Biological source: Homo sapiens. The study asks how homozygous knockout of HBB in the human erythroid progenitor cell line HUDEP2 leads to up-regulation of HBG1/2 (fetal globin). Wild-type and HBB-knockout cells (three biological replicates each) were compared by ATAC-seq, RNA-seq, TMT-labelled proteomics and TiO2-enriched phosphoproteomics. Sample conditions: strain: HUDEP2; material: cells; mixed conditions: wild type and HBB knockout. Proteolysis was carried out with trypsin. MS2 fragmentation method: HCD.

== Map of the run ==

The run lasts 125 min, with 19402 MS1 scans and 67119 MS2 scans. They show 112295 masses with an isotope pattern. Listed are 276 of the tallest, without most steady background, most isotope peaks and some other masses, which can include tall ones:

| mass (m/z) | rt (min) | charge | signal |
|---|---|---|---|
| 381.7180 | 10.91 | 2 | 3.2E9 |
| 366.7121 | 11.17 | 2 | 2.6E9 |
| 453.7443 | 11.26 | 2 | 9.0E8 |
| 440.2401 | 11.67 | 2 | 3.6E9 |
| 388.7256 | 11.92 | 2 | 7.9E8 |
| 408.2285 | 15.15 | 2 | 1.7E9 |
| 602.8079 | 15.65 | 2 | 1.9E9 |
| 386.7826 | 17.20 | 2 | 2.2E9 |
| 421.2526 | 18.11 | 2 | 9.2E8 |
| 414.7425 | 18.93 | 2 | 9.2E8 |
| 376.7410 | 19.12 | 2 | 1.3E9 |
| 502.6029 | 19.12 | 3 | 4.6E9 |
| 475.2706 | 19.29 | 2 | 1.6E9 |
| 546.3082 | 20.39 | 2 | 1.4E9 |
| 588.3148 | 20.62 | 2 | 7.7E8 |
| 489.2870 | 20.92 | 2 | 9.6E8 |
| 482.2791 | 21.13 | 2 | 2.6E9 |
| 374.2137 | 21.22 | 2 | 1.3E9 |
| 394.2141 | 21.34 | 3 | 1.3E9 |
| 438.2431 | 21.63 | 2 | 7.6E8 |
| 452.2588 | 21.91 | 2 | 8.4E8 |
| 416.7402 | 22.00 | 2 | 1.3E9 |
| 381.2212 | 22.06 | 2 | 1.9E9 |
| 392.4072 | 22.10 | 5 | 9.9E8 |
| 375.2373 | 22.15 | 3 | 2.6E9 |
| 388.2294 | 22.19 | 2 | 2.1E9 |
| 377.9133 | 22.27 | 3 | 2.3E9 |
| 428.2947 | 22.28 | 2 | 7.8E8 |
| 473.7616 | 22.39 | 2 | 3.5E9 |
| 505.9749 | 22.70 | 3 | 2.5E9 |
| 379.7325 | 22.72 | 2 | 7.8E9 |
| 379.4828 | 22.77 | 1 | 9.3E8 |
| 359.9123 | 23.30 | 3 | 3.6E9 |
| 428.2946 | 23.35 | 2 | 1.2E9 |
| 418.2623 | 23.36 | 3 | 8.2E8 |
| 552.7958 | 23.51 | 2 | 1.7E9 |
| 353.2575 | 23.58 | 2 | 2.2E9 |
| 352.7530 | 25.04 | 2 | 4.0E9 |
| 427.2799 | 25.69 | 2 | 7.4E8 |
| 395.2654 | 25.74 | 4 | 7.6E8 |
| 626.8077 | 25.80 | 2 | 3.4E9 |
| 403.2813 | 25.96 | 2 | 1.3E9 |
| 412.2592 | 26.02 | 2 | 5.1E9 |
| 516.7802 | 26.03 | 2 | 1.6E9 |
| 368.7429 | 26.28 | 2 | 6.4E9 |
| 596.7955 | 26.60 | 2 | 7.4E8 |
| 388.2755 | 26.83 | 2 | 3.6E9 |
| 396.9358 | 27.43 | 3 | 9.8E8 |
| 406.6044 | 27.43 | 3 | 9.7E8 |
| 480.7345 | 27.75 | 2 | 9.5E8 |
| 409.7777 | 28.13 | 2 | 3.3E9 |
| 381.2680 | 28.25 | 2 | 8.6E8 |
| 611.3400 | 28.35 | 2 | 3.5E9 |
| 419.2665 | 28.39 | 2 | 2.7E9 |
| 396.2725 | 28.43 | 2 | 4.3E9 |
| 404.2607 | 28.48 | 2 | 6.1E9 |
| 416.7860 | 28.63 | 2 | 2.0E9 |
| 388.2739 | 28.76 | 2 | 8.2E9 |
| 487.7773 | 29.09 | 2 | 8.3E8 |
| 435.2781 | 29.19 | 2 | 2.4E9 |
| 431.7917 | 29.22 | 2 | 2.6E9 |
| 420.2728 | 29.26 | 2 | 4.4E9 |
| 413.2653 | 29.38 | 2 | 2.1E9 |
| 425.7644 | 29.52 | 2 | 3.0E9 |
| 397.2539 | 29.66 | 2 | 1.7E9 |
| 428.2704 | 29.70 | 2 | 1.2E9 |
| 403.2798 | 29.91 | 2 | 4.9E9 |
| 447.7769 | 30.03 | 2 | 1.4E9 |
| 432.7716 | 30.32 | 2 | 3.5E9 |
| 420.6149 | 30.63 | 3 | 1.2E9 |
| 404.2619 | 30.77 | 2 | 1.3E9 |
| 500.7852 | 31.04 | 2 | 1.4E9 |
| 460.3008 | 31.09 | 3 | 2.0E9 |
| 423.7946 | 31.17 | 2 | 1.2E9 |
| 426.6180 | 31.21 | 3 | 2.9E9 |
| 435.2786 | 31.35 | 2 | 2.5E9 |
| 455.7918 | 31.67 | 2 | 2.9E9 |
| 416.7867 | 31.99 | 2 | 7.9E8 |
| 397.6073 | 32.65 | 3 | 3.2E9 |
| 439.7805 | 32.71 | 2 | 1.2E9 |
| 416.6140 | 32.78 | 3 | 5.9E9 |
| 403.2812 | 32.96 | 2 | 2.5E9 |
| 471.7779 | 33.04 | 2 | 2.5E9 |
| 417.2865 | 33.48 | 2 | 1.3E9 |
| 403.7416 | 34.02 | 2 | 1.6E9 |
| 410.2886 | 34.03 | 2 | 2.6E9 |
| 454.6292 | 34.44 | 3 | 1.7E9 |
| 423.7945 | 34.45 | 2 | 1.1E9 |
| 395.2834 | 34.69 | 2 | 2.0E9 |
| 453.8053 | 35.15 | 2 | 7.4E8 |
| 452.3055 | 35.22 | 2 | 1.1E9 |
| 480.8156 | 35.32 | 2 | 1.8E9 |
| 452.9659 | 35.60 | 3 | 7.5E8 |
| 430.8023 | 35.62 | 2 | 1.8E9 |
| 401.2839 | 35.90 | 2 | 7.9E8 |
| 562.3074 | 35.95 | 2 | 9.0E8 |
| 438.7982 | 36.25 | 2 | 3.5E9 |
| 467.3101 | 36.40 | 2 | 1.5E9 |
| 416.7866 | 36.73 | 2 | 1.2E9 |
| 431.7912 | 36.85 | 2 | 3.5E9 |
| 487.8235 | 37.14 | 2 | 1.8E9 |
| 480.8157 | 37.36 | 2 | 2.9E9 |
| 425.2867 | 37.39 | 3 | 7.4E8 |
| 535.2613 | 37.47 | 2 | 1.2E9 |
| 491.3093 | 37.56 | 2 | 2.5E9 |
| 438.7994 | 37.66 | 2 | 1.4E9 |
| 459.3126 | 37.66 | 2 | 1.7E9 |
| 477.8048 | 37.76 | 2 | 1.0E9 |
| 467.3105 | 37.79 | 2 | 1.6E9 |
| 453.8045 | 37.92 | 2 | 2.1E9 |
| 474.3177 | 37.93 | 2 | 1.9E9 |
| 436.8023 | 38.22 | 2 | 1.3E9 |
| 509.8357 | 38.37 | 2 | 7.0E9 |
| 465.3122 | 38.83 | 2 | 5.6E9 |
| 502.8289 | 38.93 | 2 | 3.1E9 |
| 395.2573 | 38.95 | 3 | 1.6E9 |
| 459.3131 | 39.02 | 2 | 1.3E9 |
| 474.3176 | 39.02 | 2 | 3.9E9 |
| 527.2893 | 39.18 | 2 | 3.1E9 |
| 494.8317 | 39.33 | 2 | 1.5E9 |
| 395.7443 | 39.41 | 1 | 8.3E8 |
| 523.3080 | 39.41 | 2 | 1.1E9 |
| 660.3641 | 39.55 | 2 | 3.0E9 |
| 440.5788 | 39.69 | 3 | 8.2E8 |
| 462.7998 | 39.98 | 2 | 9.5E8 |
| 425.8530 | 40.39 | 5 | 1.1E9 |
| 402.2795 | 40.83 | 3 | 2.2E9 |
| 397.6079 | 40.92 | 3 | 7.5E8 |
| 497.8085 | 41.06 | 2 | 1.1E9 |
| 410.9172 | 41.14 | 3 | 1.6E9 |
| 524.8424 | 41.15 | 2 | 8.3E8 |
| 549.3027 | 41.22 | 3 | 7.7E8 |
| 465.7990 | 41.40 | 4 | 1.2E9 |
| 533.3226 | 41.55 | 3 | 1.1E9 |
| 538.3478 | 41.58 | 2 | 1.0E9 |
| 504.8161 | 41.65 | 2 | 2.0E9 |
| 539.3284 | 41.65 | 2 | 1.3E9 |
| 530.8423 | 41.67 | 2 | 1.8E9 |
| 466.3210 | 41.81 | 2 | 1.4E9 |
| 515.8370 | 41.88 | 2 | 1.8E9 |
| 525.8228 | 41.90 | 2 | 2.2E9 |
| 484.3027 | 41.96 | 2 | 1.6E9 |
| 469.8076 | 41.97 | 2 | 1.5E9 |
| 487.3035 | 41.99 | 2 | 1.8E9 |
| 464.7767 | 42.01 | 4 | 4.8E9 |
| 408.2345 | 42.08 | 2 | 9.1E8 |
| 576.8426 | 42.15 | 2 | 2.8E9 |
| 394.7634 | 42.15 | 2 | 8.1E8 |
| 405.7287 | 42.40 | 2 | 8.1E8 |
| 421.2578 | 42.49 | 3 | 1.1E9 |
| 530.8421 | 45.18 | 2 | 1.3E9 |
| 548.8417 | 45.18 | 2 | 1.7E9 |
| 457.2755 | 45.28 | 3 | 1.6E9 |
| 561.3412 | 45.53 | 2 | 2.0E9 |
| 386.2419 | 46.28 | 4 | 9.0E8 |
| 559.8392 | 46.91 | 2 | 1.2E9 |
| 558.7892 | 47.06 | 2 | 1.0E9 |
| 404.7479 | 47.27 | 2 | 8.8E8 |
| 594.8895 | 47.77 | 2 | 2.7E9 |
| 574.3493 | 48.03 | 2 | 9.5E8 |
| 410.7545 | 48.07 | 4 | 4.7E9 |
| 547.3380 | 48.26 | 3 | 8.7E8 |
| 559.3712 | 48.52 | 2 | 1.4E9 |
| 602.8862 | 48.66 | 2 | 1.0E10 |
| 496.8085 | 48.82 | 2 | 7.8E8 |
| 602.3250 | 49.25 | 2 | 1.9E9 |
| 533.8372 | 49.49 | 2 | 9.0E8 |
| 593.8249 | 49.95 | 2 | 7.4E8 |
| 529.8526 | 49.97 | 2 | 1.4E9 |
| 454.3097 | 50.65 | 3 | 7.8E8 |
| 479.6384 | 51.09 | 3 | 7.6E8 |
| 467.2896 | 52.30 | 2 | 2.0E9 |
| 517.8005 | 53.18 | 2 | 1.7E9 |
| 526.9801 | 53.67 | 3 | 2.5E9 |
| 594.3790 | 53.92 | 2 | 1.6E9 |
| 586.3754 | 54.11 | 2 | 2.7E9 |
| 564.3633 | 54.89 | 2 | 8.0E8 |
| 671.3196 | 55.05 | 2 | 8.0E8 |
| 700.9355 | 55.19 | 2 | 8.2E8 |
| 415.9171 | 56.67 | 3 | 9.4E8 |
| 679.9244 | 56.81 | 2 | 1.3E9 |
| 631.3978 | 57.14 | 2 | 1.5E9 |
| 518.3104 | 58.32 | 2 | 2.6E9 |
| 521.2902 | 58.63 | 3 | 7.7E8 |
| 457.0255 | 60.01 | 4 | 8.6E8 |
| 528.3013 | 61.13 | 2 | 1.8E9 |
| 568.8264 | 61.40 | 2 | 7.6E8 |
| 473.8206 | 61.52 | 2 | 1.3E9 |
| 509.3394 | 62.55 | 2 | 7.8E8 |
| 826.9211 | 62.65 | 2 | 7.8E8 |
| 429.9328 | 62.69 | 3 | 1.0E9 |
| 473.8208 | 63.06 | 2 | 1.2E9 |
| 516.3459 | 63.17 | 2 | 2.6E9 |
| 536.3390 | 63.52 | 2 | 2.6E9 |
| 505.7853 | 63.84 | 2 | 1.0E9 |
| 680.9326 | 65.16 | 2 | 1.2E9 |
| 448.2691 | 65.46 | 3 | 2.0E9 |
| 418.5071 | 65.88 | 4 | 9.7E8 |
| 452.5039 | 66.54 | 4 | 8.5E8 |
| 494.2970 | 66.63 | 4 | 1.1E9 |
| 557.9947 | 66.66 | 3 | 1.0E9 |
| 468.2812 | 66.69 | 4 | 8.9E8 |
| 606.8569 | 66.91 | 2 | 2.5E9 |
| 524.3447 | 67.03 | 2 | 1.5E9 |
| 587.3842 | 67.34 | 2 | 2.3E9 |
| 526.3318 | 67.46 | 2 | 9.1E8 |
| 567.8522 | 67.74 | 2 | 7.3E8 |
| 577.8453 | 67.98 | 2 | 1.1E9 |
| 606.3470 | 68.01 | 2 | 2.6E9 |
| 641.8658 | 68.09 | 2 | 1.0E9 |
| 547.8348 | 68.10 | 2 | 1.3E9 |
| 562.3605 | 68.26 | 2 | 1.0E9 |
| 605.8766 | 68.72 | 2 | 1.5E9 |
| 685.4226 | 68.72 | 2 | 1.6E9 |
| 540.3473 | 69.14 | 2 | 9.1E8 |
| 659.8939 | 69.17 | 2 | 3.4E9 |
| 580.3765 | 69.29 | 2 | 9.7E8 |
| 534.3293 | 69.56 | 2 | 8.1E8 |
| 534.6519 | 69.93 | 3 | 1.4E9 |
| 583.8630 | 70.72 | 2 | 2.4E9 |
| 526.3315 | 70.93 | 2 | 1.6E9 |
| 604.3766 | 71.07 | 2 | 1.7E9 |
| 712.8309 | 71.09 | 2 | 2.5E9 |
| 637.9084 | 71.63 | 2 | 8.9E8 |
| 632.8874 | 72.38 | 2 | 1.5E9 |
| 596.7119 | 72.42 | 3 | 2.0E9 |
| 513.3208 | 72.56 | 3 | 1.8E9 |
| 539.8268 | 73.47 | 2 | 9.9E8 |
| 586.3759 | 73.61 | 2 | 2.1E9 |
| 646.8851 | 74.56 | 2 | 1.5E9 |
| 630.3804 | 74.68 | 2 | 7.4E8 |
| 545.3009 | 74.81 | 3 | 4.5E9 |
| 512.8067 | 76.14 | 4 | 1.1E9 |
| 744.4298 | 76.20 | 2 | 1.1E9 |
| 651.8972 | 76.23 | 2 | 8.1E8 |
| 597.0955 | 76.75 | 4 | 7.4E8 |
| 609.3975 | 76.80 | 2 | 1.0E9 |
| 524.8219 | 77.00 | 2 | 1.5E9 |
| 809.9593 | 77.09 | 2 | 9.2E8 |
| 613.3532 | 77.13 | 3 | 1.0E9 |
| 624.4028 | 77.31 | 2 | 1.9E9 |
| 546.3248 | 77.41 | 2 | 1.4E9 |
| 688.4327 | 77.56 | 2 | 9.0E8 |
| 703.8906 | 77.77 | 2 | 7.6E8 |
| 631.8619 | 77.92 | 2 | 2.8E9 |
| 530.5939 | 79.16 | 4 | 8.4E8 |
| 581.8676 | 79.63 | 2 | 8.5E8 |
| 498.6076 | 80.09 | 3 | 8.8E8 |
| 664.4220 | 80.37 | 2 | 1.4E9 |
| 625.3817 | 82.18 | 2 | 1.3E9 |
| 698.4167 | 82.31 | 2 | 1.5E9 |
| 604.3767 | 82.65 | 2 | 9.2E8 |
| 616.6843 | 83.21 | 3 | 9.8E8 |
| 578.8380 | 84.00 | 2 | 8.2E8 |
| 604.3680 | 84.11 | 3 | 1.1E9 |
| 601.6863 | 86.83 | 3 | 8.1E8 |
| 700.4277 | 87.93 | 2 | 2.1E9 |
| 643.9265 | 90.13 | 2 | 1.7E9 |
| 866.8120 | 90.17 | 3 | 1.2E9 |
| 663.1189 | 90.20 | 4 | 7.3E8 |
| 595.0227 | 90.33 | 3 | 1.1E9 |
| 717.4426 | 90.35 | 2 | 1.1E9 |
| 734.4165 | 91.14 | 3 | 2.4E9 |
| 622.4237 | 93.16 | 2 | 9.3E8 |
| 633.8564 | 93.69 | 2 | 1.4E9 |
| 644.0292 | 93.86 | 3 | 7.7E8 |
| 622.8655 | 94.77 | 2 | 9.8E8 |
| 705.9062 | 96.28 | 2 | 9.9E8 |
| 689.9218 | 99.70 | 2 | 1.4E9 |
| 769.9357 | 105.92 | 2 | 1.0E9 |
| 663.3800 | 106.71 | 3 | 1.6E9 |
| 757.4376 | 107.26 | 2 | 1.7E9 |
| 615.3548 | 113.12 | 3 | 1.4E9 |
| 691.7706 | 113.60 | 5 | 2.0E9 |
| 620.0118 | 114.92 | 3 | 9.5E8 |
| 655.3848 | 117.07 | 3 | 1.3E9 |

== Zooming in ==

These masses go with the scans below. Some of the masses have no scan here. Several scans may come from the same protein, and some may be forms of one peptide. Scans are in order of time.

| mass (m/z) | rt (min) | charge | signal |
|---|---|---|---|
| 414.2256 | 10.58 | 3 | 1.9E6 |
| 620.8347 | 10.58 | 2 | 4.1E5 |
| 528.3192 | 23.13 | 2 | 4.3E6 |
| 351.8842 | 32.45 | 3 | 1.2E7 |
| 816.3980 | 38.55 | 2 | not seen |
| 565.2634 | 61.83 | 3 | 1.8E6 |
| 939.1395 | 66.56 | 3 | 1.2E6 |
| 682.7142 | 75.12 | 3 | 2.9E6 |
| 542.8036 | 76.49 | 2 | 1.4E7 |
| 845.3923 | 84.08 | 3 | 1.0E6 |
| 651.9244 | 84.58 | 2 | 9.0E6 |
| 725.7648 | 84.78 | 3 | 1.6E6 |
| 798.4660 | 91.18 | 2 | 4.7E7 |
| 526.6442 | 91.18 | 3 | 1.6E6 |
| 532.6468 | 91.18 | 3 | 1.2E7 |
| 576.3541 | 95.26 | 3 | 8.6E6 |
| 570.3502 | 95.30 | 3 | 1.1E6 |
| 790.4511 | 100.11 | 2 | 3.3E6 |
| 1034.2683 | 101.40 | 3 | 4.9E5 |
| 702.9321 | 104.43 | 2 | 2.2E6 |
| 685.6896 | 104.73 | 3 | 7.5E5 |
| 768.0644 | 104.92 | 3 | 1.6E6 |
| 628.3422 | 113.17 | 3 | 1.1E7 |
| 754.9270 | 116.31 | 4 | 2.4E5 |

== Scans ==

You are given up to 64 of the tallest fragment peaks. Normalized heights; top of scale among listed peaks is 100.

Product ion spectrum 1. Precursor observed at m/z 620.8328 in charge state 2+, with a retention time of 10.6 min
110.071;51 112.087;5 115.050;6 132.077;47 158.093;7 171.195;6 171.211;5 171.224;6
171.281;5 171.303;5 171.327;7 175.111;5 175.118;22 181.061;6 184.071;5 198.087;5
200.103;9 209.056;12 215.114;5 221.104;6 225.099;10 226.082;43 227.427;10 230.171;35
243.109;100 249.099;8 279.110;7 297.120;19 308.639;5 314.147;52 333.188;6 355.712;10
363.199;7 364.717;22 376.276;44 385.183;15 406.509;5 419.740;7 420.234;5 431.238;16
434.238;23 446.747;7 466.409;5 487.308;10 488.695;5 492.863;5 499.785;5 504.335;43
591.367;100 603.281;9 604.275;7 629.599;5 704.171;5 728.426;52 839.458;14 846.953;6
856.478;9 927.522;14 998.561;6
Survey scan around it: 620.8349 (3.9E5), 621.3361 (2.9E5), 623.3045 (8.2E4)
Candidates:
#1 NQAAQHSQK[TMT6plex] - 99%
What each peak is: 243.109 (b2), 591.367 (y3), 728.426 (y4), 314.147 (b3), 110.071 (Imm-H), 376.276 (y1), 226.082 (b2-NH3), 504.335 (y2), 230.171 (intact tag), 364.717 (y4(2+)), 297.120 (b3-NH3), 385.183 (b4), 839.458 (y5-NH3), 927.522 (y6), 355.712 (y4-H2O(2+)), 487.308 (y2-NH3), 225.099 (b2-H2O), 856.478 (y5), 200.103 (int QA), 419.740 (y5-H2O(2+)), 998.561 (y7), 215.114 (a2), 499.785 (y7(2+)), 420.234 (y5-NH3(2+))

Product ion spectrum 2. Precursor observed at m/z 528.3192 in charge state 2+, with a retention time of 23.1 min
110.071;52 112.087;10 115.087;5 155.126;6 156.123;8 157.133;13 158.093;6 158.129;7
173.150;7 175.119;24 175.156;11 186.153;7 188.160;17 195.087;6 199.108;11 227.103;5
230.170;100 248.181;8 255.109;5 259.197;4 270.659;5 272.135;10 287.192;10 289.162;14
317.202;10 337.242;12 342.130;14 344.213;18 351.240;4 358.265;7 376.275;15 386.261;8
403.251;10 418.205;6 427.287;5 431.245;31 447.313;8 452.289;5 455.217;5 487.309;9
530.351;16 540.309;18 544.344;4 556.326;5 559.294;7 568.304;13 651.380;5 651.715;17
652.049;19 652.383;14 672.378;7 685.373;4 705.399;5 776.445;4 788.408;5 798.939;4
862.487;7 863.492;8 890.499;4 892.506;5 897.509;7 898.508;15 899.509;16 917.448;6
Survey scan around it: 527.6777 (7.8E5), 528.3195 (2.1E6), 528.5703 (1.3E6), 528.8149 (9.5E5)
Candidates: unassigned

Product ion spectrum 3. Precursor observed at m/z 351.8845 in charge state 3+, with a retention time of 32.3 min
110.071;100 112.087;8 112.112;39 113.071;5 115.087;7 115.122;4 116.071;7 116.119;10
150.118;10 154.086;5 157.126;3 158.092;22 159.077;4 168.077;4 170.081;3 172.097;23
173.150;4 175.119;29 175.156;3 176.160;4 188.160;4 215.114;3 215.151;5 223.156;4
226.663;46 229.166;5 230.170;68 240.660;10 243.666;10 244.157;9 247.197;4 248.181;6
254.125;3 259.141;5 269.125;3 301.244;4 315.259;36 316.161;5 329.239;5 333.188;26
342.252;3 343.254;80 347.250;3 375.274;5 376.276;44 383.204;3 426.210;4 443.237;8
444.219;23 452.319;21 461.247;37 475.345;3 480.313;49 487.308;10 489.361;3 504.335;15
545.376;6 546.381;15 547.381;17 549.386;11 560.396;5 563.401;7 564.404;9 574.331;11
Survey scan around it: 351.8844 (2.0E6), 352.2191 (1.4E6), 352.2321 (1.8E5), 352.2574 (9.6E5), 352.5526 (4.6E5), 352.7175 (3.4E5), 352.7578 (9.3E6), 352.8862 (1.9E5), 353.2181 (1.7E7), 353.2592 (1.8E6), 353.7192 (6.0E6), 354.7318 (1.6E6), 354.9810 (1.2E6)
Candidates:
#1 [TMT6plex]-LHIQGTR - 98%
What each peak is: 110.071 (Imm-H), 343.254 (b1), 230.170 (intact tag), 480.313 (b2), 461.247 (y4), 315.259 (a1), 175.119 (y1), 333.188 (y3), 444.219 (y4-NH3), 158.092 (y1-NH3), 452.319 (a2), 574.331 (y5), 240.660 (b2(2+)), 443.237 (y4-H2O), 112.087 (Imm-R-NH3), 259.141 (y2-NH3), 316.161 (y3-NH3), 159.077 (int GT)

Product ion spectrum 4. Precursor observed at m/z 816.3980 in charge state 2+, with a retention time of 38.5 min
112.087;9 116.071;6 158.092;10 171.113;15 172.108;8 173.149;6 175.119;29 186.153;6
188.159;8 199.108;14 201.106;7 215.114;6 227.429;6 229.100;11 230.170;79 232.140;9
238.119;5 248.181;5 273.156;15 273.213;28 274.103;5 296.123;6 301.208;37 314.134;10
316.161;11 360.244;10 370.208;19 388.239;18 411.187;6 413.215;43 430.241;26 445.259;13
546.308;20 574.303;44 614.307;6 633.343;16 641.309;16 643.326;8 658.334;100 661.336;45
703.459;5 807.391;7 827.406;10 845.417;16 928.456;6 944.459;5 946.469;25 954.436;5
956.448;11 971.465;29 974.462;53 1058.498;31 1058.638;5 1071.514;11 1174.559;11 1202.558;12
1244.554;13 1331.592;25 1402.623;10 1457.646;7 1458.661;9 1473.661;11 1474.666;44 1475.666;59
Candidates:
#1 [TMT6plex]-ASGESPSEPMPTGR - 99%
What each peak is: 658.334 (y6), 230.170 (intact tag), 974.462 (b8), 661.336 (b5), 574.303 (b4), 413.215 (y4-NH3), 301.208 (b1), 1058.498 (y10), 175.119 (y1), 971.465 (y9), 273.213 (a1), 430.241 (y4), 946.469 (a8), 1331.592 (y13), 546.308 (a4), 388.239 (b2), 641.309 (y6-NH3), 633.343 (a5), 845.417 (b7), 171.113 (int PT-CO), 199.108 (int PT), 445.259 (b3), 1244.554 (y12), 1202.558 (b10), 1174.559 (a10), 1071.514 (b9), 956.448 (b8-H2O), 316.161 (y3-NH3), 229.100 (int PM), 360.244 (a2), 314.134 (int ESP), 827.406 (b7-H2O), 158.092 (y1-NH3), 112.087 (Imm-R-NH3), 232.140 (y2), 643.326 (b5-H2O), 201.106 (int PM-CO), 807.391 (p-H2O(2+)), 296.123 (int ESP-H2O), 411.187 (int PSEP), 215.114 (y2-NH3), 954.436 (y9-NH3), 274.103 (int SGE)

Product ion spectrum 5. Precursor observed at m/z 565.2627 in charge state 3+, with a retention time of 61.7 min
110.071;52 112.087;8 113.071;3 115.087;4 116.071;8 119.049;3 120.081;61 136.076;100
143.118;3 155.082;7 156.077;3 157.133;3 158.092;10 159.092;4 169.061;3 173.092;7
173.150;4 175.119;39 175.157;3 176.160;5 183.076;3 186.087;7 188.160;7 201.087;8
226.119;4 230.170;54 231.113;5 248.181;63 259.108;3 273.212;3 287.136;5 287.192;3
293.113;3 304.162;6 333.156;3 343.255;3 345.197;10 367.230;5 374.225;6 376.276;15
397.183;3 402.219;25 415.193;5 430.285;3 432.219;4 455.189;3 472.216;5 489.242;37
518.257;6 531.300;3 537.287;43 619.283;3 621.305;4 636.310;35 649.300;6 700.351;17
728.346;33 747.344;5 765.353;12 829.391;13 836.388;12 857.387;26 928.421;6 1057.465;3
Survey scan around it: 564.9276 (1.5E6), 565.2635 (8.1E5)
Candidates:
#1 [TMT6plex]-DGYYEAEFGQER via the M+1 peak - 99%
What each peak is: 136.076 (Imm-Y), 120.081 (Imm-F), 230.170 (intact tag), 537.287 (a3), 175.119 (y1), 489.242 (y4), 636.310 (y5), 728.346 (b4), 857.387 (b5), 402.219 (b2), 700.351 (a4), 829.391 (a5), 765.353 (y6), 836.388 (y7), 158.092 (y1-NH3), 345.197 (b1), 201.087 (int EA), 112.087 (Imm-R-NH3), 173.092 (int EA-CO), 186.087 (int GQ), 928.421 (b6), 374.225 (a2), 304.162 (y2), 472.216 (y4-NH3), 287.136 (y2-NH3), 415.193 (y3-NH3), 747.344 (y6-H2O), 432.219 (y3), 1057.465 (b7), 619.283 (y5-NH3), 333.156 (int FGQ), 293.113 (int YE), 183.076 (int EA-H2O)

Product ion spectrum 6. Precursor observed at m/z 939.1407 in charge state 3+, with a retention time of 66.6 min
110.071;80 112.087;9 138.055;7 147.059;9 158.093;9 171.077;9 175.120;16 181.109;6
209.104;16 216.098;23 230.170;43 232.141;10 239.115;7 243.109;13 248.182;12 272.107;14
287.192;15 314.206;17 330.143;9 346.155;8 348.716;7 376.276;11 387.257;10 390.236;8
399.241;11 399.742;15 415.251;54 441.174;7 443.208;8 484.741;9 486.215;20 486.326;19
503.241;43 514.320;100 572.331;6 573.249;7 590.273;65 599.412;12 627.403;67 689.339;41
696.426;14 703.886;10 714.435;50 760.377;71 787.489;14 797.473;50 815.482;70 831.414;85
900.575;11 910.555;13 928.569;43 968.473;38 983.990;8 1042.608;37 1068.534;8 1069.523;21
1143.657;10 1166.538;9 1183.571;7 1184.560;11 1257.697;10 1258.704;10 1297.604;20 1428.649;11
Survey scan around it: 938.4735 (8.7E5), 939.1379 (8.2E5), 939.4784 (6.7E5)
Candidates:
#1 [+229.1629]-GQVLSTINTNQMNNTHAAVSPC[+71.0371]GR via the M+2 peak - 90%
What each peak is: 514.320 (b3), 831.414 (y8), 110.071 (Imm-H), 760.377 (y7), 815.482 (b6), 627.403 (b4), 590.273 (y5), 415.251 (b2), 797.473 (b6-H2O), 714.435 (b5), 230.170 (intact tag), 503.241 (y4), 928.569 (b7), 689.339 (y6), 968.473 (y9), 1042.608 (b8), 216.098 (int NT), 1069.523 (y10), 1297.604 (y12), 486.215 (y4-NH3), 486.326 (a3), 175.120 (y1), 209.104 (int HA), 287.192 (b1), 787.489 (a6), 696.426 (b5-H2O), 272.107 (int PC[+71.0371]), 243.109 (int NQ), 910.555 (b7-H2O), 599.412 (a4), 1428.649 (y13), 900.575 (a7), 387.257 (a2), 1143.657 (b9), 1258.704 (b10+i), 1257.697 (b10), 232.141 (y2), 330.143 (int NTN), 112.087 (Imm-R-NH3), 158.093 (y1-NH3), 1166.538 (y11-NH3), 484.741 (y9(2+)), 573.249 (y5-NH3), 1183.571 (y11), 239.115 (int TH), 181.109 (int HA-CO)

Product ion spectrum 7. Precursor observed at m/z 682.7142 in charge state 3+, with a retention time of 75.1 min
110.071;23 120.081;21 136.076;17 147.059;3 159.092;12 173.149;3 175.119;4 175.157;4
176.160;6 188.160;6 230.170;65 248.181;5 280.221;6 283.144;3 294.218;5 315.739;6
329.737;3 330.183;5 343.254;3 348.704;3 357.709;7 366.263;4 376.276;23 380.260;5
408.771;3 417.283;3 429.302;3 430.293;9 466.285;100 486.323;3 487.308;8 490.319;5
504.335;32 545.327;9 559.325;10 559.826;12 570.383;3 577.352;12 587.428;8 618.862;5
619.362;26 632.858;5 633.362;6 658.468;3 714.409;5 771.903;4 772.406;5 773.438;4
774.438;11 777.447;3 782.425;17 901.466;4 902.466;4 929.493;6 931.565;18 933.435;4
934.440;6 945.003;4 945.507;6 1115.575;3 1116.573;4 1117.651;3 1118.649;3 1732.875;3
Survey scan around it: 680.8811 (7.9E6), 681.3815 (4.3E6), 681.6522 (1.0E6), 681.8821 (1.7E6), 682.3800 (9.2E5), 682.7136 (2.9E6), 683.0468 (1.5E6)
Candidates:
#1 [TMT6plex]-K[TMT6plex]ATGDWFYDQK[TMT6plex] - 99%
What each peak is: 466.285 (b5(2+)), 230.170 (intact tag), 504.335 (y2), 619.362 (y3), 376.276 (y1), 120.081 (Imm-F), 931.565 (b5), 136.076 (Imm-Y), 782.425 (y4), 559.826 (b6(2+)+i), 159.092 (Imm-W), 559.325 (b6(2+)), 487.308 (y2-NH3), 587.428 (b1), 633.362 (b7(2+)+i), 929.493 (y5), 632.858 (b7(2+)), 772.406 (b9(2+)+i), 294.218 (b1(2+)), 380.260 (b3(2+)), 771.903 (b9(2+)), 1116.573 (y6+i), 1118.649 (b6+i), 408.771 (b4(2+)), 486.323 (y2-H2O), 1115.575 (y6), 658.468 (b2), 1117.651 (b6), 329.737 (b2(2+))

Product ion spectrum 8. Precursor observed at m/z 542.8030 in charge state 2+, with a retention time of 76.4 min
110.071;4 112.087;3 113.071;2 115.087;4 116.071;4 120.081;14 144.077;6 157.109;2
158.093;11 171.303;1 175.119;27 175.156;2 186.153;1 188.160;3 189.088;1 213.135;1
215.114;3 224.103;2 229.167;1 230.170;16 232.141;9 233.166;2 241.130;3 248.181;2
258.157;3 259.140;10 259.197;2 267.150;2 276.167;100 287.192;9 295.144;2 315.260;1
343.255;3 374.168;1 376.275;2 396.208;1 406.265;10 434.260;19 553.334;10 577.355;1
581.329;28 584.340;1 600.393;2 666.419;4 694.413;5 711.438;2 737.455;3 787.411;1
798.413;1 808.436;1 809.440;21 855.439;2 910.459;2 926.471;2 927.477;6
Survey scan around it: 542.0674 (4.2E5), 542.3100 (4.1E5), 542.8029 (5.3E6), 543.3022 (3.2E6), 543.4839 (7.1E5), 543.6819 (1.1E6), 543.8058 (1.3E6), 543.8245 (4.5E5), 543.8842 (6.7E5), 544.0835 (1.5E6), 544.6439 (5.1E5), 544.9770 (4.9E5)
Candidates:
#1 [TMT6plex]-GFFIDTR - 99%
What each peak is: 276.167 (y2), 581.329 (b3), 175.119 (y1), 809.440 (b5), 434.260 (b2), 230.170 (intact tag), 120.081 (Imm-F), 158.093 (y1-NH3), 553.334 (a3), 406.265 (a2), 259.140 (y2-NH3), 287.192 (b1), 694.413 (b4), 666.419 (a4), 112.087 (Imm-R-NH3), 258.157 (y2-H2O), 259.197 (a1), 157.109 (y1-H2O), 295.144 (int FF), 267.150 (int FF-CO), 374.168 (y3-NH3), 798.413 (y6)

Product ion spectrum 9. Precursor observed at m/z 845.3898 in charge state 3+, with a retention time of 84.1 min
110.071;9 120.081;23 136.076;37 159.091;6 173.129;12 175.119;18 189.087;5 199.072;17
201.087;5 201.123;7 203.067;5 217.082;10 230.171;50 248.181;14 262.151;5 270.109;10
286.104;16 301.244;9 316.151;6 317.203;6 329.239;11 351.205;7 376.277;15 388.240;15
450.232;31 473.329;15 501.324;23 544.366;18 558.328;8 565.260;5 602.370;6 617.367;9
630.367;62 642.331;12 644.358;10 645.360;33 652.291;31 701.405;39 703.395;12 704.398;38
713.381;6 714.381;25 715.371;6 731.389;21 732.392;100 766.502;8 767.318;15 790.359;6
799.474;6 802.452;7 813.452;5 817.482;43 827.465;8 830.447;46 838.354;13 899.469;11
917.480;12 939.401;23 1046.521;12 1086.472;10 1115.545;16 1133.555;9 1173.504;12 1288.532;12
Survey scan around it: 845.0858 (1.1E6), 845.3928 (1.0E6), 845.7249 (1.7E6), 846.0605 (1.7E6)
Candidates:
#1 [TMT6plex]-SALEAESESLDSFTADSDSTSR - 99%
What each peak is: 630.367 (b4), 230.171 (intact tag), 830.447 (b6), 701.405 (b5), 450.232 (y4), 652.291 (y6), 120.081 (Imm-F), 939.401 (y9), 501.324 (b3), 175.119 (y1), 199.072 (int ES-H2O), 1115.545 (b9-H2O), 473.329 (a3), 767.318 (y7), 388.240 (b2), 838.354 (y8), 173.129 (int SL-CO), 917.480 (b7), 1288.532 (y12), 1046.521 (b8), 1173.504 (y11), 899.469 (b7-H2O), 217.082 (int ES), 1086.472 (y10), 1133.555 (b9), 201.123 (int SL), 802.452 (a6), 316.151 (int SLD), 317.203 (b1), 602.370 (a4), 201.087 (int EA), 189.087 (int ST), 203.067 (int DS), 565.260 (y5), 262.151 (y2)

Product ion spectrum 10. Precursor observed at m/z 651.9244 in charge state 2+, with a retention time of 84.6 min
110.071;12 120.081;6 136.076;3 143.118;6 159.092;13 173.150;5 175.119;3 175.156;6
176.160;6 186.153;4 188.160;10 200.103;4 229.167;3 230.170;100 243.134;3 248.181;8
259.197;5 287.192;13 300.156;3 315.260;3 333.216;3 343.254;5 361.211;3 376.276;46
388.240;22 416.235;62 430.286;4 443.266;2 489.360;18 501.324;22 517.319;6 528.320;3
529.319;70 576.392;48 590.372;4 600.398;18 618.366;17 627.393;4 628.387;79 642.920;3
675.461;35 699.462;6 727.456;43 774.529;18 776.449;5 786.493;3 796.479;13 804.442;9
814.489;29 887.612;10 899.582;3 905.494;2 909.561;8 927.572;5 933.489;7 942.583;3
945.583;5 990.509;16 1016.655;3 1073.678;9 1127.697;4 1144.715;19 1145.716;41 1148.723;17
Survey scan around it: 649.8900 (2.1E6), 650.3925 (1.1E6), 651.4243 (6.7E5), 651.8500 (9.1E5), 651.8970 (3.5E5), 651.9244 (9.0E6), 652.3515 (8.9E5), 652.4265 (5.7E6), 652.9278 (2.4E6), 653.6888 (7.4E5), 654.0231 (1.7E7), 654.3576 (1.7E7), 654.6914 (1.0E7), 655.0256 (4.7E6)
Candidates:
#1 [TMT6plex]-GELVVSLK[TMT6plex] - 99%
What each peak is: 230.170 (intact tag), 628.387 (b4), 529.319 (b3), 416.235 (b2), 576.392 (y3), 376.276 (y1), 727.456 (b5), 675.461 (y4), 814.489 (b6), 501.324 (a3), 388.240 (a2), 489.360 (y2), 774.529 (y5), 287.192 (b1), 796.479 (b6-H2O), 887.612 (y6), 909.561 (b7-H2O), 699.462 (a5), 927.572 (b7), 259.197 (a1), 1016.655 (y7), 786.493 (a6), 642.920 (p-H2O(2+)), 899.582 (a7), 243.134 (int EL)

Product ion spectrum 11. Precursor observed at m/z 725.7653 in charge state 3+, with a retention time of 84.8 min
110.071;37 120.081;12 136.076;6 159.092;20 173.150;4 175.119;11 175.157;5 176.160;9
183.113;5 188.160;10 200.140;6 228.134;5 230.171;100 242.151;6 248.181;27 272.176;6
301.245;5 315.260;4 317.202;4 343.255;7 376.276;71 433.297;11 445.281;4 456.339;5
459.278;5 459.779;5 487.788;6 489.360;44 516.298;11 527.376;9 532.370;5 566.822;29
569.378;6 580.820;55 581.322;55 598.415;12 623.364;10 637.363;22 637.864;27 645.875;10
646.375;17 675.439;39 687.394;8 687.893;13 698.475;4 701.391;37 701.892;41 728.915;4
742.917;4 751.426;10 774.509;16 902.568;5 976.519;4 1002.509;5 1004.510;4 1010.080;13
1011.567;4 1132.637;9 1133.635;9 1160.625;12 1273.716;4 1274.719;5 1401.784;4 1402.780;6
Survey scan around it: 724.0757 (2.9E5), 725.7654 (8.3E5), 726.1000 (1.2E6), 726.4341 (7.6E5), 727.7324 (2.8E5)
Candidates:
#1 [TMT6plex]-SK[TMT6plex]GGEGGELQVWIK[TMT6plex] - 99%
What each peak is: 230.171 (intact tag), 376.276 (y1), 581.322 (b8(2+)+i), 580.820 (b8(2+)), 489.360 (y2), 701.892 (b10(2+)+i), 675.439 (y3), 701.391 (b10(2+)), 637.864 (b9(2+)+i), 637.363 (b9(2+)), 159.092 (Imm-W), 774.509 (y4), 1160.625 (b8), 516.298 (b7(2+)), 1133.635 (a8+i), 1132.637 (a8), 1402.780 (b10+i), 487.788 (b6(2+)), 1274.719 (b9+i), 459.779 (b5(2+)+i), 459.278 (b5(2+)), 902.568 (y5), 1401.784 (b10), 317.202 (b1), 1273.716 (b9)

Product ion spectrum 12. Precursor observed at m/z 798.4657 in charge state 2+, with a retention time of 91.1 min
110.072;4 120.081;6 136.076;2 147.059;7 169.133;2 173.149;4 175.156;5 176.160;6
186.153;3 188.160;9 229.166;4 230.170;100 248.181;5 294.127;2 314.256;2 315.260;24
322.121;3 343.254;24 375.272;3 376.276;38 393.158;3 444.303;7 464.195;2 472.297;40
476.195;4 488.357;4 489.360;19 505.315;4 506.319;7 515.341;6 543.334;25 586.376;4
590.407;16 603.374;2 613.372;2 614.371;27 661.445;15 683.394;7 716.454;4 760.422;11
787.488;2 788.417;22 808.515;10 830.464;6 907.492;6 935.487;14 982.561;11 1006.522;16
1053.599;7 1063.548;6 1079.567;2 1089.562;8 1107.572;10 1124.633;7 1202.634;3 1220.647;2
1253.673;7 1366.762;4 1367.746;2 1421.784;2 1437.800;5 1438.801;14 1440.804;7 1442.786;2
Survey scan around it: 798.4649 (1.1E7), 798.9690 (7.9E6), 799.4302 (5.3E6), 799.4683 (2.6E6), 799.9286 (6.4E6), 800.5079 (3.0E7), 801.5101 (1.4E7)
Candidates:
#1 [+229.1629]-IEAAC[+71.0371]FATIK[+229.1629] - 90%
What each peak is: 230.170 (intact tag), 472.297 (b2), 376.276 (y1), 614.371 (b4), 543.334 (b3), 343.254 (b1), 315.260 (a1), 788.417 (b5), 489.360 (y2), 590.407 (y3), 1006.522 (b7), 661.445 (y4), 935.487 (b6), 760.422 (a5), 982.561 (y6), 1107.572 (b8), 808.515 (y5), 1089.562 (b8-H2O), 444.303 (a2), 1124.633 (y8), 1253.673 (y9), 1053.599 (y7), 120.081 (Imm-F), 515.341 (a3), 907.492 (a6), 586.376 (a4), 1202.634 (b9-H2O), 322.121 (int C[+71.0371]F), 393.158 (int AC[+71.0371]F), 1220.647 (b9), 294.127 (int C[+71.0371]F-CO), 464.195 (int AAC[+71.0371]F)

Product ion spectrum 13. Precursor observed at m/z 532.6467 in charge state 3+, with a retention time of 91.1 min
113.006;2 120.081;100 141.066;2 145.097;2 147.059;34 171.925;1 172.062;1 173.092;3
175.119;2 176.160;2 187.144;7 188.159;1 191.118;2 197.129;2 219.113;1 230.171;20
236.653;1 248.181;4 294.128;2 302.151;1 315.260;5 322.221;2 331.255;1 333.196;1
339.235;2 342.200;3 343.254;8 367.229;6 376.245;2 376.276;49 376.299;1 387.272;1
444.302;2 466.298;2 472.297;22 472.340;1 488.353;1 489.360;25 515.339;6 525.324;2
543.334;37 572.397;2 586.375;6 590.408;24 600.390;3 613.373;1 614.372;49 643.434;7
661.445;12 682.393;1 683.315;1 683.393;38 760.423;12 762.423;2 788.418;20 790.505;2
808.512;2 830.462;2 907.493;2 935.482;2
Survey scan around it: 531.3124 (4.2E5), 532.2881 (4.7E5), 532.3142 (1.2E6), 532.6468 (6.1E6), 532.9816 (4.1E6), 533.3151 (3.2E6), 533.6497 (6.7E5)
The same neutral mass as scan 12, at another charge and at about the same time. Shared peaks include that scan's b4, b5, b6, y1, y2, y3, y4 and y5.
Candidates:
#1 [+229.1629]-IEAAC[+71.0371]FATIK[+229.1629] - 90%
What each peak is: 120.081 (Imm-F), 376.276 (y1), 614.372 (b4), 543.334 (b3), 489.360 (y2), 590.408 (y3), 472.297 (b2), 230.171 (intact tag), 788.418 (b5), 760.423 (a5), 661.445 (y4), 343.254 (b1), 643.434 (y4-H2O), 586.375 (a4), 515.339 (a3), 315.260 (a1), 173.092 (int AT), 191.118 (int FA-CO), 572.397 (y3-H2O), 808.512 (y5), 444.302 (a2), 525.324 (b3-H2O), 935.482 (b6), 907.493 (a6), 790.505 (y5-H2O), 322.221 (y4-H2O(2+)), 145.097 (int AT-CO), 219.113 (int FA)

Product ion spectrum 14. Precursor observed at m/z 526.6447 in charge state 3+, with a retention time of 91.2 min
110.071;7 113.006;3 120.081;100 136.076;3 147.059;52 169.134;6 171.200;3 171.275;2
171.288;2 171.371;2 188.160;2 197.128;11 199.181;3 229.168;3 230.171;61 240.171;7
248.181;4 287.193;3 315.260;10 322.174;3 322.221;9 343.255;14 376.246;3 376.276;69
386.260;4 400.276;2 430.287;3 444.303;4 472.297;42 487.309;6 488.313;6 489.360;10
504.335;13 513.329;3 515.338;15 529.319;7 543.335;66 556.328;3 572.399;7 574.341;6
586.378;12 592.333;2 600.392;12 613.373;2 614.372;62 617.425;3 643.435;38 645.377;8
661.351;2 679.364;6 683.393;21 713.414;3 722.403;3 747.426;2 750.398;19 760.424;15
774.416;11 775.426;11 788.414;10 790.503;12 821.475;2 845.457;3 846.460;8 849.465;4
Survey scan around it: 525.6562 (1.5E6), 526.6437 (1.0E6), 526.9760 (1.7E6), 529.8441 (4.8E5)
Candidates:
#1 [+229.1629]-IEAAC[+71.0371]FAT[-18.0106]IK[+229.1629] - 40%
What each peak is: 120.081 (Imm-F), 376.276 (y1), 543.335 (b3), 614.372 (b4), 230.171 (intact tag), 472.297 (b2), 643.435 (y4), 760.424 (a5), 515.338 (a3), 343.255 (b1), 586.378 (a4), 790.503 (y5), 197.128 (int T[-18.0106]I), 489.360 (y2), 788.414 (b5), 315.260 (a1), 322.221 (y4(2+)), 572.399 (y3), 169.134 (int T[-18.0106]I-CO), 444.303 (a2)

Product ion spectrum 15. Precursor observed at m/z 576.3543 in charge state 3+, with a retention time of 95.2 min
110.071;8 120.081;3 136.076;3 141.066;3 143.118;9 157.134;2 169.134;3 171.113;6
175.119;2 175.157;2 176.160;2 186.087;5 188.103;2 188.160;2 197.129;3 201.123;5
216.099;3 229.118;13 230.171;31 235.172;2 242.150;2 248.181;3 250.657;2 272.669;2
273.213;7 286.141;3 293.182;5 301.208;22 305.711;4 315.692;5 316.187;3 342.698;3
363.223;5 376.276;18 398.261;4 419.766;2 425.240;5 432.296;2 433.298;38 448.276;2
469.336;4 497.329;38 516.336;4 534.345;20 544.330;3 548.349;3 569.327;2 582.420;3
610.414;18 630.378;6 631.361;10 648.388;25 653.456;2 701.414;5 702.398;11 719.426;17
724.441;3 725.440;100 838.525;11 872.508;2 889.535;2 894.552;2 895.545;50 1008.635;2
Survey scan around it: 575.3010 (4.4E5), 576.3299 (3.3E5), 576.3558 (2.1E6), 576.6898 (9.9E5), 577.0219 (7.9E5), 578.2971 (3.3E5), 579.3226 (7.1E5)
Candidates:
#1 [TMT6plex]-APVIDIGIANTGK[TMT6plex] - 99%
What each peak is: 725.440 (b5), 895.545 (b7), 497.329 (b3), 433.298 (y2), 230.171 (intact tag), 648.388 (y4), 301.208 (b1), 534.345 (y3), 376.276 (y1), 610.414 (b4), 719.426 (y5), 229.118 (int ID), 702.398 (y5-NH3), 838.525 (b6), 631.361 (y4-NH3), 143.118 (int IG-CO), 273.213 (a1), 630.378 (y4-H2O), 171.113 (int IG), 701.414 (y5-H2O), 315.692 (y4-H2O(2+)), 186.087 (int AN), 425.240 (int PVID), 201.123 (int ID-CO), 398.261 (b2), 469.336 (a3), 516.336 (y3-H2O), 197.129 (int PV), 582.420 (a4), 286.141 (int DIG), 216.099 (int NT), 316.187 (y4-NH3(2+)), 169.134 (int PV-CO), 889.535 (y7), 188.103 (int NT-CO), 872.508 (y7-NH3), 1008.635 (b8), 242.150 (int GIA)

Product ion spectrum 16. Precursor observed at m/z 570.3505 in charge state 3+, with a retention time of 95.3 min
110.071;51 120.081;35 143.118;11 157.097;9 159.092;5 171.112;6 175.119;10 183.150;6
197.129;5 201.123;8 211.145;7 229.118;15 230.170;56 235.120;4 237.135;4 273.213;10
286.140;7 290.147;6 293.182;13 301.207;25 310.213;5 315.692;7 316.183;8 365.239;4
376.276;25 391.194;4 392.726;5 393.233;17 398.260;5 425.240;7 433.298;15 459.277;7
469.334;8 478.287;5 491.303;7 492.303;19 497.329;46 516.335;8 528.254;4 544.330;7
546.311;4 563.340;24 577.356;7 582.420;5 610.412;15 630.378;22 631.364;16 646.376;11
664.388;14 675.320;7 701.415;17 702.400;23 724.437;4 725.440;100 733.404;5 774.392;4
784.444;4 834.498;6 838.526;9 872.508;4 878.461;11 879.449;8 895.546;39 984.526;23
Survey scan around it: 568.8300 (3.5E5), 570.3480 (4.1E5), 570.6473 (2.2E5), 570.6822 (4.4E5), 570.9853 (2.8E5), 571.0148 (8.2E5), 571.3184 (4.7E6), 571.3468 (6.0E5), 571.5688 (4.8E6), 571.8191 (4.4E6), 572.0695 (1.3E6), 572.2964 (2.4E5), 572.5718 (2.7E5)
Relative to scan 15, the neutral mass is about 18.01 Da lighter. The peaks in common include scan 15's b2, b3, b4, b5, b6, b7, y1 and y2. Moved by the same mass: scan 15's y3 to 516.335, y4 to 630.378, y5 to 701.415.
Candidates:
#1 [TMT6plex]-APVIDIGIANT[Dehydrated]GK[TMT6plex] - 90%
What each peak is: 725.440 (b5), 230.170 (intact tag), 497.329 (b3), 895.546 (b7), 376.276 (y1), 301.207 (b1), 630.378 (y4), 701.415 (y5), 433.298 (y2), 610.412 (b4), 273.213 (a1), 838.526 (b6), 516.335 (y3), 469.334 (a3), 286.140 (int DIG), 315.692 (y4(2+)), 425.240 (int PVID), 310.213 (int PVI), 582.420 (a4), 398.260 (b2)

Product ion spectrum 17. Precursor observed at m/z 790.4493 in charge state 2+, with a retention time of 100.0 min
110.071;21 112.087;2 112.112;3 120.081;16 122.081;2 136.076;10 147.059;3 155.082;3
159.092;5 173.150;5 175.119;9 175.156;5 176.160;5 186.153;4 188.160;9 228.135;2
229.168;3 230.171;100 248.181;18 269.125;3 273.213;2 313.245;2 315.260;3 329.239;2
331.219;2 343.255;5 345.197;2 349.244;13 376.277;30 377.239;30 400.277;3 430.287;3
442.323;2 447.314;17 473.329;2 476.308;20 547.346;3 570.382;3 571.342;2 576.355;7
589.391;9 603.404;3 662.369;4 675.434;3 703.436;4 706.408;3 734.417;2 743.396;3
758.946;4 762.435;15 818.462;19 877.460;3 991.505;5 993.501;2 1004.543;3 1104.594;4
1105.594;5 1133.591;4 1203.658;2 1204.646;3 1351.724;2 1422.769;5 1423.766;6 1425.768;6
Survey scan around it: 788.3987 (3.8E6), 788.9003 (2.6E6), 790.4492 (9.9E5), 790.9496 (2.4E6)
Candidates:
#1 [TMT6plex]-FVLNDWEAK[TMT6plex] - 99%
What each peak is: 230.171 (intact tag), 377.239 (b1), 376.277 (y1), 476.308 (b2), 818.462 (b5), 447.314 (y2), 120.081 (Imm-F), 762.435 (y4), 349.244 (a1), 589.391 (b3), 576.355 (y3), 1105.594 (a7), 159.092 (Imm-W), 991.505 (y6), 1104.594 (y7), 703.436 (b4), 1133.591 (b7), 877.460 (y5), 430.287 (y2-NH3), 1004.543 (b6), 1203.658 (y8), 228.135 (int LN)

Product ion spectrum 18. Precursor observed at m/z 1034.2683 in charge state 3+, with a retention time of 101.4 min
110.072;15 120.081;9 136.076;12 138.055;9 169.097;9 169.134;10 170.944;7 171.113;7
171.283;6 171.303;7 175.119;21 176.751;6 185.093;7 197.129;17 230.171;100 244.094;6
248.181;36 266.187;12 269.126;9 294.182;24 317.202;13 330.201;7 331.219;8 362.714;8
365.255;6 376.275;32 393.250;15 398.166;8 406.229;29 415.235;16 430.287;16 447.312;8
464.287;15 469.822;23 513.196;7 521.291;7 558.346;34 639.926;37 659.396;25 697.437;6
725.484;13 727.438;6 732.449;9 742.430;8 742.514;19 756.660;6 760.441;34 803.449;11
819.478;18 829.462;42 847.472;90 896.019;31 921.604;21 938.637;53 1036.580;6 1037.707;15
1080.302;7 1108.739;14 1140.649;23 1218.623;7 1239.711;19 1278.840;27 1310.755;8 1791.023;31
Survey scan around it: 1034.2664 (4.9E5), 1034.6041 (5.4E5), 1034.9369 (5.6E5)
Candidates:
#1 [TMT6plex]-SLQTTSPPVVAPGNEN[Deamidated]GLAVPVPLRK[TMT6plex] - 90%
What each peak is: 230.171 (intact tag), 847.472 (b6), 938.637 (y6), 829.462 (b6-H2O), 639.926 (y10(2+)), 558.346 (b3), 760.441 (b5), 376.275 (y1), 1791.023 (y15), 896.019 (y15(2+)), 1278.840 (y10), 659.396 (b4), 294.182 (int PPV), 469.822 (y6(2+)), 1140.649 (b9), 921.604 (y6-NH3), 742.514 (y4), 1239.711 (b10), 819.478 (a6), 197.129 (int PV), 430.287 (b2), 464.287 (int PPVVA), 393.250 (int PPVV), 1037.707 (y7), 1108.739 (y8), 725.484 (y4-NH3), 317.202 (b1), 169.134 (int PV-CO), 169.097 (int AP), 732.449 (a5), 269.126 (int PGN), 742.430 (b5-H2O), 1310.755 (b11), 398.166 (int PGNE), 185.093 (int SP), 513.196 (int PGNEN[Deamidated]), 171.113 (int VA), 697.437 (y11(2+)), 244.094 (int NE)

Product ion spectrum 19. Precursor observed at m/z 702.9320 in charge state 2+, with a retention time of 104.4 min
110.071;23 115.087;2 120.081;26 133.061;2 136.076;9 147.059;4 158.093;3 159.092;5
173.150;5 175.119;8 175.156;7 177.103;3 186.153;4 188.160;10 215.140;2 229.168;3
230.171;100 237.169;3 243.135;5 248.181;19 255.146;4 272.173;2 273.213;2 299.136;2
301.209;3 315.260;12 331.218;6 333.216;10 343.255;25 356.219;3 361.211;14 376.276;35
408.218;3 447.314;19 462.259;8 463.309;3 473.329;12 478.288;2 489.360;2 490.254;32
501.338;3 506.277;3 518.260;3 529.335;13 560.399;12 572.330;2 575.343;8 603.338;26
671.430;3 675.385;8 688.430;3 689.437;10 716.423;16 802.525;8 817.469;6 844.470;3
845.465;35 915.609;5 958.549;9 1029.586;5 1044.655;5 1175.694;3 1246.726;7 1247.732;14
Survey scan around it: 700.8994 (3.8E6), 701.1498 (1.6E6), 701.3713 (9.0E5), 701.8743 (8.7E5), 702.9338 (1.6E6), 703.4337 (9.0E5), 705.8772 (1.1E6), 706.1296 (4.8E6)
Candidates:
#1 [TMT6plex]-MELLEIAK[TMT6plex] - 99%
What each peak is: 230.171 (intact tag), 845.465 (b5), 376.276 (y1), 490.254 (b2), 603.338 (b3), 447.314 (y2), 716.423 (b4), 361.211 (b1), 560.399 (y3), 333.216 (a1), 689.437 (y4), 958.549 (b6), 462.259 (a2), 575.343 (a3), 802.525 (y5), 817.469 (a5), 915.609 (y6), 1029.586 (b7), 1044.655 (y7), 688.430 (a4), 356.219 (int ELL), 671.430 (y4-H2O)

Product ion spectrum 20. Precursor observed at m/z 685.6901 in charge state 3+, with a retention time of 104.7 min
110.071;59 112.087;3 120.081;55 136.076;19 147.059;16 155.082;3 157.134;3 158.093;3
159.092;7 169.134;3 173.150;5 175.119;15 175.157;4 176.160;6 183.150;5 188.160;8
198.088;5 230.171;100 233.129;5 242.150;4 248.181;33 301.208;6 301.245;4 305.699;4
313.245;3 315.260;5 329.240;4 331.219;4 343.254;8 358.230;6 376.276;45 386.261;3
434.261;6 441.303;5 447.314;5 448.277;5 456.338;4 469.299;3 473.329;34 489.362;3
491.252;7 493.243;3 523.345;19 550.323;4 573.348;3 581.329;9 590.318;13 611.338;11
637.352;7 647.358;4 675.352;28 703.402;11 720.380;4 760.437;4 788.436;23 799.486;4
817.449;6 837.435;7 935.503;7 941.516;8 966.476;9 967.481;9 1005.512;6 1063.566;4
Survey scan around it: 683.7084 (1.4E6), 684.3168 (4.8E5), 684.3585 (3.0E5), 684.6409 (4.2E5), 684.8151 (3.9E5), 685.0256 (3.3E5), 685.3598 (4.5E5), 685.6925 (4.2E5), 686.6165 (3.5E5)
Candidates:
#1 [+229.1629]-QSTELFQC[+71.0371]MYFK[+229.1629] via the M+1 peak - 90%
What each peak is: 230.171 (intact tag), 120.081 (Imm-F), 376.276 (y1), 675.352 (b4), 788.436 (b5), 523.345 (y2), 136.076 (Imm-Y), 935.503 (b6), 491.252 (int TELF), 817.449 (y4), 358.230 (b1), 760.437 (a5), 1063.566 (b7), 647.358 (a4)

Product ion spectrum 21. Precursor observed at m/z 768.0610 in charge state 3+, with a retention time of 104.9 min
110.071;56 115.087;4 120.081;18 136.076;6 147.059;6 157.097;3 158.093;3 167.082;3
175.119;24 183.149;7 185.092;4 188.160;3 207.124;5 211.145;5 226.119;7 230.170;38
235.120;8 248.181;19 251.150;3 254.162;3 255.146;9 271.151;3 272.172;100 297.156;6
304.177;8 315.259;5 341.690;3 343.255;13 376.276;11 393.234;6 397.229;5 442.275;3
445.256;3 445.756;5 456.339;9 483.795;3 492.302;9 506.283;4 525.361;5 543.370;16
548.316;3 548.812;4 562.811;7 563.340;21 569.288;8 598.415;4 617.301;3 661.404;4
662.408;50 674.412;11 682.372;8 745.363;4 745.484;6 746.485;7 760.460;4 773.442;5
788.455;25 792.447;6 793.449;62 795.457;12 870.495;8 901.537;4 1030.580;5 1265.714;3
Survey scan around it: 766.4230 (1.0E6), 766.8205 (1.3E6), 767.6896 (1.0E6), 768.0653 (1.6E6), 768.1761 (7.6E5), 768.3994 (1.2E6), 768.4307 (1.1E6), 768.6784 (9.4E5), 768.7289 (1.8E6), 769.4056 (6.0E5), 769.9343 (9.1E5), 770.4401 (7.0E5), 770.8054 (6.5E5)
Candidates:
#1 [+229.1629]-LLSMNLENPSC[+71.0371]NSVLDPR - 90%
What each peak is: 272.172 (y2), 230.170 (intact tag), 788.455 (b5), 175.119 (y1), 543.370 (b3), 343.255 (b1), 674.412 (b4), 255.146 (y2-NH3), 456.339 (b2), 315.259 (a1), 1030.580 (b7), 525.361 (b3-H2O), 901.537 (b6), 760.460 (a5), 158.093 (y1-NH3), 254.162 (y2-H2O)

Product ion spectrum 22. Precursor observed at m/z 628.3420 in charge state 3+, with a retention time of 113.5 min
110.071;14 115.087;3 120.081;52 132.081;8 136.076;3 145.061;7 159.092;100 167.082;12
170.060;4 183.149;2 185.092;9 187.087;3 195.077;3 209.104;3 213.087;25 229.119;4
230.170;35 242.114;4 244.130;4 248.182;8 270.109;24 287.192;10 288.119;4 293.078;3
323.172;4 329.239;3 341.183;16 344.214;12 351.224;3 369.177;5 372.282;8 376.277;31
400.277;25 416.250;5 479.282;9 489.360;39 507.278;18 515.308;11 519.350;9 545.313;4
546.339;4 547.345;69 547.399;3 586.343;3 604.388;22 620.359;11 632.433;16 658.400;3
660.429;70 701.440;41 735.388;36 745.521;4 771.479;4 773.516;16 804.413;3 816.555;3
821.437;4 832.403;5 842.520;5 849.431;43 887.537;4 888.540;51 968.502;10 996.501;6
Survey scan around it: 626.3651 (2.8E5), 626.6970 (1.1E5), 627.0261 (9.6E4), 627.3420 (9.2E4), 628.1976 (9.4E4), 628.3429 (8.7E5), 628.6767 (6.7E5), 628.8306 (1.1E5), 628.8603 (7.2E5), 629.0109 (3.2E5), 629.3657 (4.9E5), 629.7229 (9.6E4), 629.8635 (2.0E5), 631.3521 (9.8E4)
Candidates:
#1 [TMT6plex]-NYLDNFWPDLK[TMT6plex] - 99%
What each peak is: 159.092 (Imm-W), 120.081 (Imm-F), 849.431 (b5), 701.440 (y4), 489.360 (y2), 735.388 (b4), 230.170 (intact tag), 376.277 (y1), 213.087 (int PD), 604.388 (y3), 507.278 (b2), 344.214 (b1), 620.359 (b3), 968.502 (a6), 479.282 (a2), 185.092 (int PD-CO), 996.501 (b6), 832.403 (b5-NH3), 821.437 (a5), 229.119 (int LD), 351.224 (y4(2+)), 136.076 (Imm-Y)

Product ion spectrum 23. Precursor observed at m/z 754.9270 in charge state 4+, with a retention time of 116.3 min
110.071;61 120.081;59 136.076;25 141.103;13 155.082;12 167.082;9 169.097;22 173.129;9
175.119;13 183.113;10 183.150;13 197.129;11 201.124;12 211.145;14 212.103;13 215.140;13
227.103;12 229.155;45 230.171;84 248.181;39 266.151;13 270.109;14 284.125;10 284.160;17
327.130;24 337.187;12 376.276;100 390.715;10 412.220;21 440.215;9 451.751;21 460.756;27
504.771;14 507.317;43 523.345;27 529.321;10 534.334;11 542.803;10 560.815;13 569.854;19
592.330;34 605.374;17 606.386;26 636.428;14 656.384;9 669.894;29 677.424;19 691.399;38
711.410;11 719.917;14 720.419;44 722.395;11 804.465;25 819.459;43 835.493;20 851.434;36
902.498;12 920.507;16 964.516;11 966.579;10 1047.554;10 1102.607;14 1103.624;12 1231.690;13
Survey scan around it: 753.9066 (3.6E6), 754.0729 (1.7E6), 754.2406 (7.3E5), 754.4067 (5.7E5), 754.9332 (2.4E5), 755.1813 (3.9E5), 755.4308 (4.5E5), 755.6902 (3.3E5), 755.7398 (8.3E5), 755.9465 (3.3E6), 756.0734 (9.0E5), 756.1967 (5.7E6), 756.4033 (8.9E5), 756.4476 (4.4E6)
Candidates:
#1 [TMT6plex]-FTGGVQTVTLIPGDGIGPEISAAVMK[TMT6plex] - 90%
What each peak is: 376.276 (y1), 230.171 (intact tag), 120.081 (Imm-F), 507.317 (y2), 819.459 (b6), 691.399 (b5), 592.330 (b4), 606.386 (y3), 327.130 (int PGDG), 835.493 (y6), 677.424 (y4), 920.507 (b7), 1102.607 (b9-H2O), 270.109 (int PGD), 1231.690 (y10), 902.498 (b7-H2O), 284.125 (int GPE), 440.215 (int PGDGI)

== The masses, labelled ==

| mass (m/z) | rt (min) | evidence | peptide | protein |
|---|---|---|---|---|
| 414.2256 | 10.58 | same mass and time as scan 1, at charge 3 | NQAAQHSQK[TMT6plex] | DIS3L |
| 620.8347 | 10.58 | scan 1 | NQAAQHSQK[TMT6plex] | DIS3L |
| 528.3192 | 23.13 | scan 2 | unassigned | - |
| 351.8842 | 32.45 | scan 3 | [TMT6plex]-LHIQGTR | SLC25A46 |
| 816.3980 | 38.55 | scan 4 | [TMT6plex]-ASGESPSEPMPTGR | DIS3L |
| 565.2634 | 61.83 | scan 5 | [TMT6plex]-DGYYEAEFGQER via the M+1 peak | REL |
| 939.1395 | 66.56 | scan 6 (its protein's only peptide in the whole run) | [+229.1629]-GQVLSTINTNQMNNTHAAVSPC[+71.0371]GR via the M+2 peak | TBL2 (rests on one peptide) |
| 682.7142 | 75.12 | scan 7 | [TMT6plex]-K[TMT6plex]ATGDWFYDQK[TMT6plex] | SYTL4 |
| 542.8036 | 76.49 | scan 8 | [TMT6plex]-GFFIDTR | DIS3L |
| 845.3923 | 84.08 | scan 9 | [TMT6plex]-SALEAESESLDSFTADSDSTSR | SYTL4 |
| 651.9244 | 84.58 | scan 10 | [TMT6plex]-GELVVSLK[TMT6plex] | SYTL4 |
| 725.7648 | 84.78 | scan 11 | [TMT6plex]-SK[TMT6plex]GGEGGELQVWIK[TMT6plex] | SYTL4 |
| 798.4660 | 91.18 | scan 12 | [+229.1629]-IEAAC[+71.0371]FATIK[+229.1629] | IDH3A |
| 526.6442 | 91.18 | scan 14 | [+229.1629]-IEAAC[+71.0371]FAT[-18.0106]IK[+229.1629] (only a guess) | IDH3A, if the peptide is right |
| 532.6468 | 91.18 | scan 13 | [+229.1629]-IEAAC[+71.0371]FATIK[+229.1629] | IDH3A |
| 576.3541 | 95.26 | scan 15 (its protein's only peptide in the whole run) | [TMT6plex]-APVIDIGIANTGK[TMT6plex] | TBL2 (rests on one peptide) |
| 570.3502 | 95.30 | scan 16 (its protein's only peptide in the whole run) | [TMT6plex]-APVIDIGIANT[Dehydrated]GK[TMT6plex] | TBL2 (rests on one peptide) |
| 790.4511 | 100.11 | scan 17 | [TMT6plex]-FVLNDWEAK[TMT6plex] | REL |
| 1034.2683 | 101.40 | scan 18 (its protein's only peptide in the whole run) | [TMT6plex]-SLQTTSPPVVAPGNEN[Deamidated]GLAVPVPLRK[TMT6plex] | STK10 (rests on one peptide) |
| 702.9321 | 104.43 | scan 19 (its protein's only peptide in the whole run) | [TMT6plex]-MELLEIAK[TMT6plex] | RSRP1 (rests on one peptide) |
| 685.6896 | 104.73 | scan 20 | [+229.1629]-QSTELFQC[+71.0371]MYFK[+229.1629] via the M+1 peak | DIS3L |
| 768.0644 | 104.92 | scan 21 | [+229.1629]-LLSMNLENPSC[+71.0371]NSVLDPR | REL |
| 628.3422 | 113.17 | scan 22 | [TMT6plex]-NYLDNFWPDLK[TMT6plex] | DIS3L |
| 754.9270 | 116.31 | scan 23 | [TMT6plex]-FTGGVQTVTLIPGDGIGPEISAAVMK[TMT6plex] | IDH3A |

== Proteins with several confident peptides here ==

- Scans 1, 4, 8, 20 and 22: 5 peptides of DIS3-like exonuclease 1 (DIS3L, Q8TF46). These scans cover residues 187-197, 320-333, 728-734 and 844-864 of its 1054 residues.
- Scans 5, 17 and 21: 3 peptides of Proto-oncogene c-Rel (REL, Q04864). These scans cover residues 86-97, 220-228 and 514-531 of its 619 residues.
- Scans 6, 15 and 16: 2 peptides of Transducin beta-like protein 2 (TBL2, Q9Y4P3). These scans cover residues 189-201 and 219-242 of its 447 residues.
- Scans 7, 9, 10 and 11: 4 peptides of Synaptotagmin-like protein 4 (SYTL4, Q96C24). These scans cover residues 113-123, 193-214, 497-504 and 520-533 of its 671 residues.
- Scans 12, 13 and 23: 2 peptides of Isocitrate dehydrogenase [NAD] subunit alpha, mitochondrial (IDH3A, P50213). These scans cover residues 27-52 and 327-336 of its 366 residues. Scan 14 may belong here too.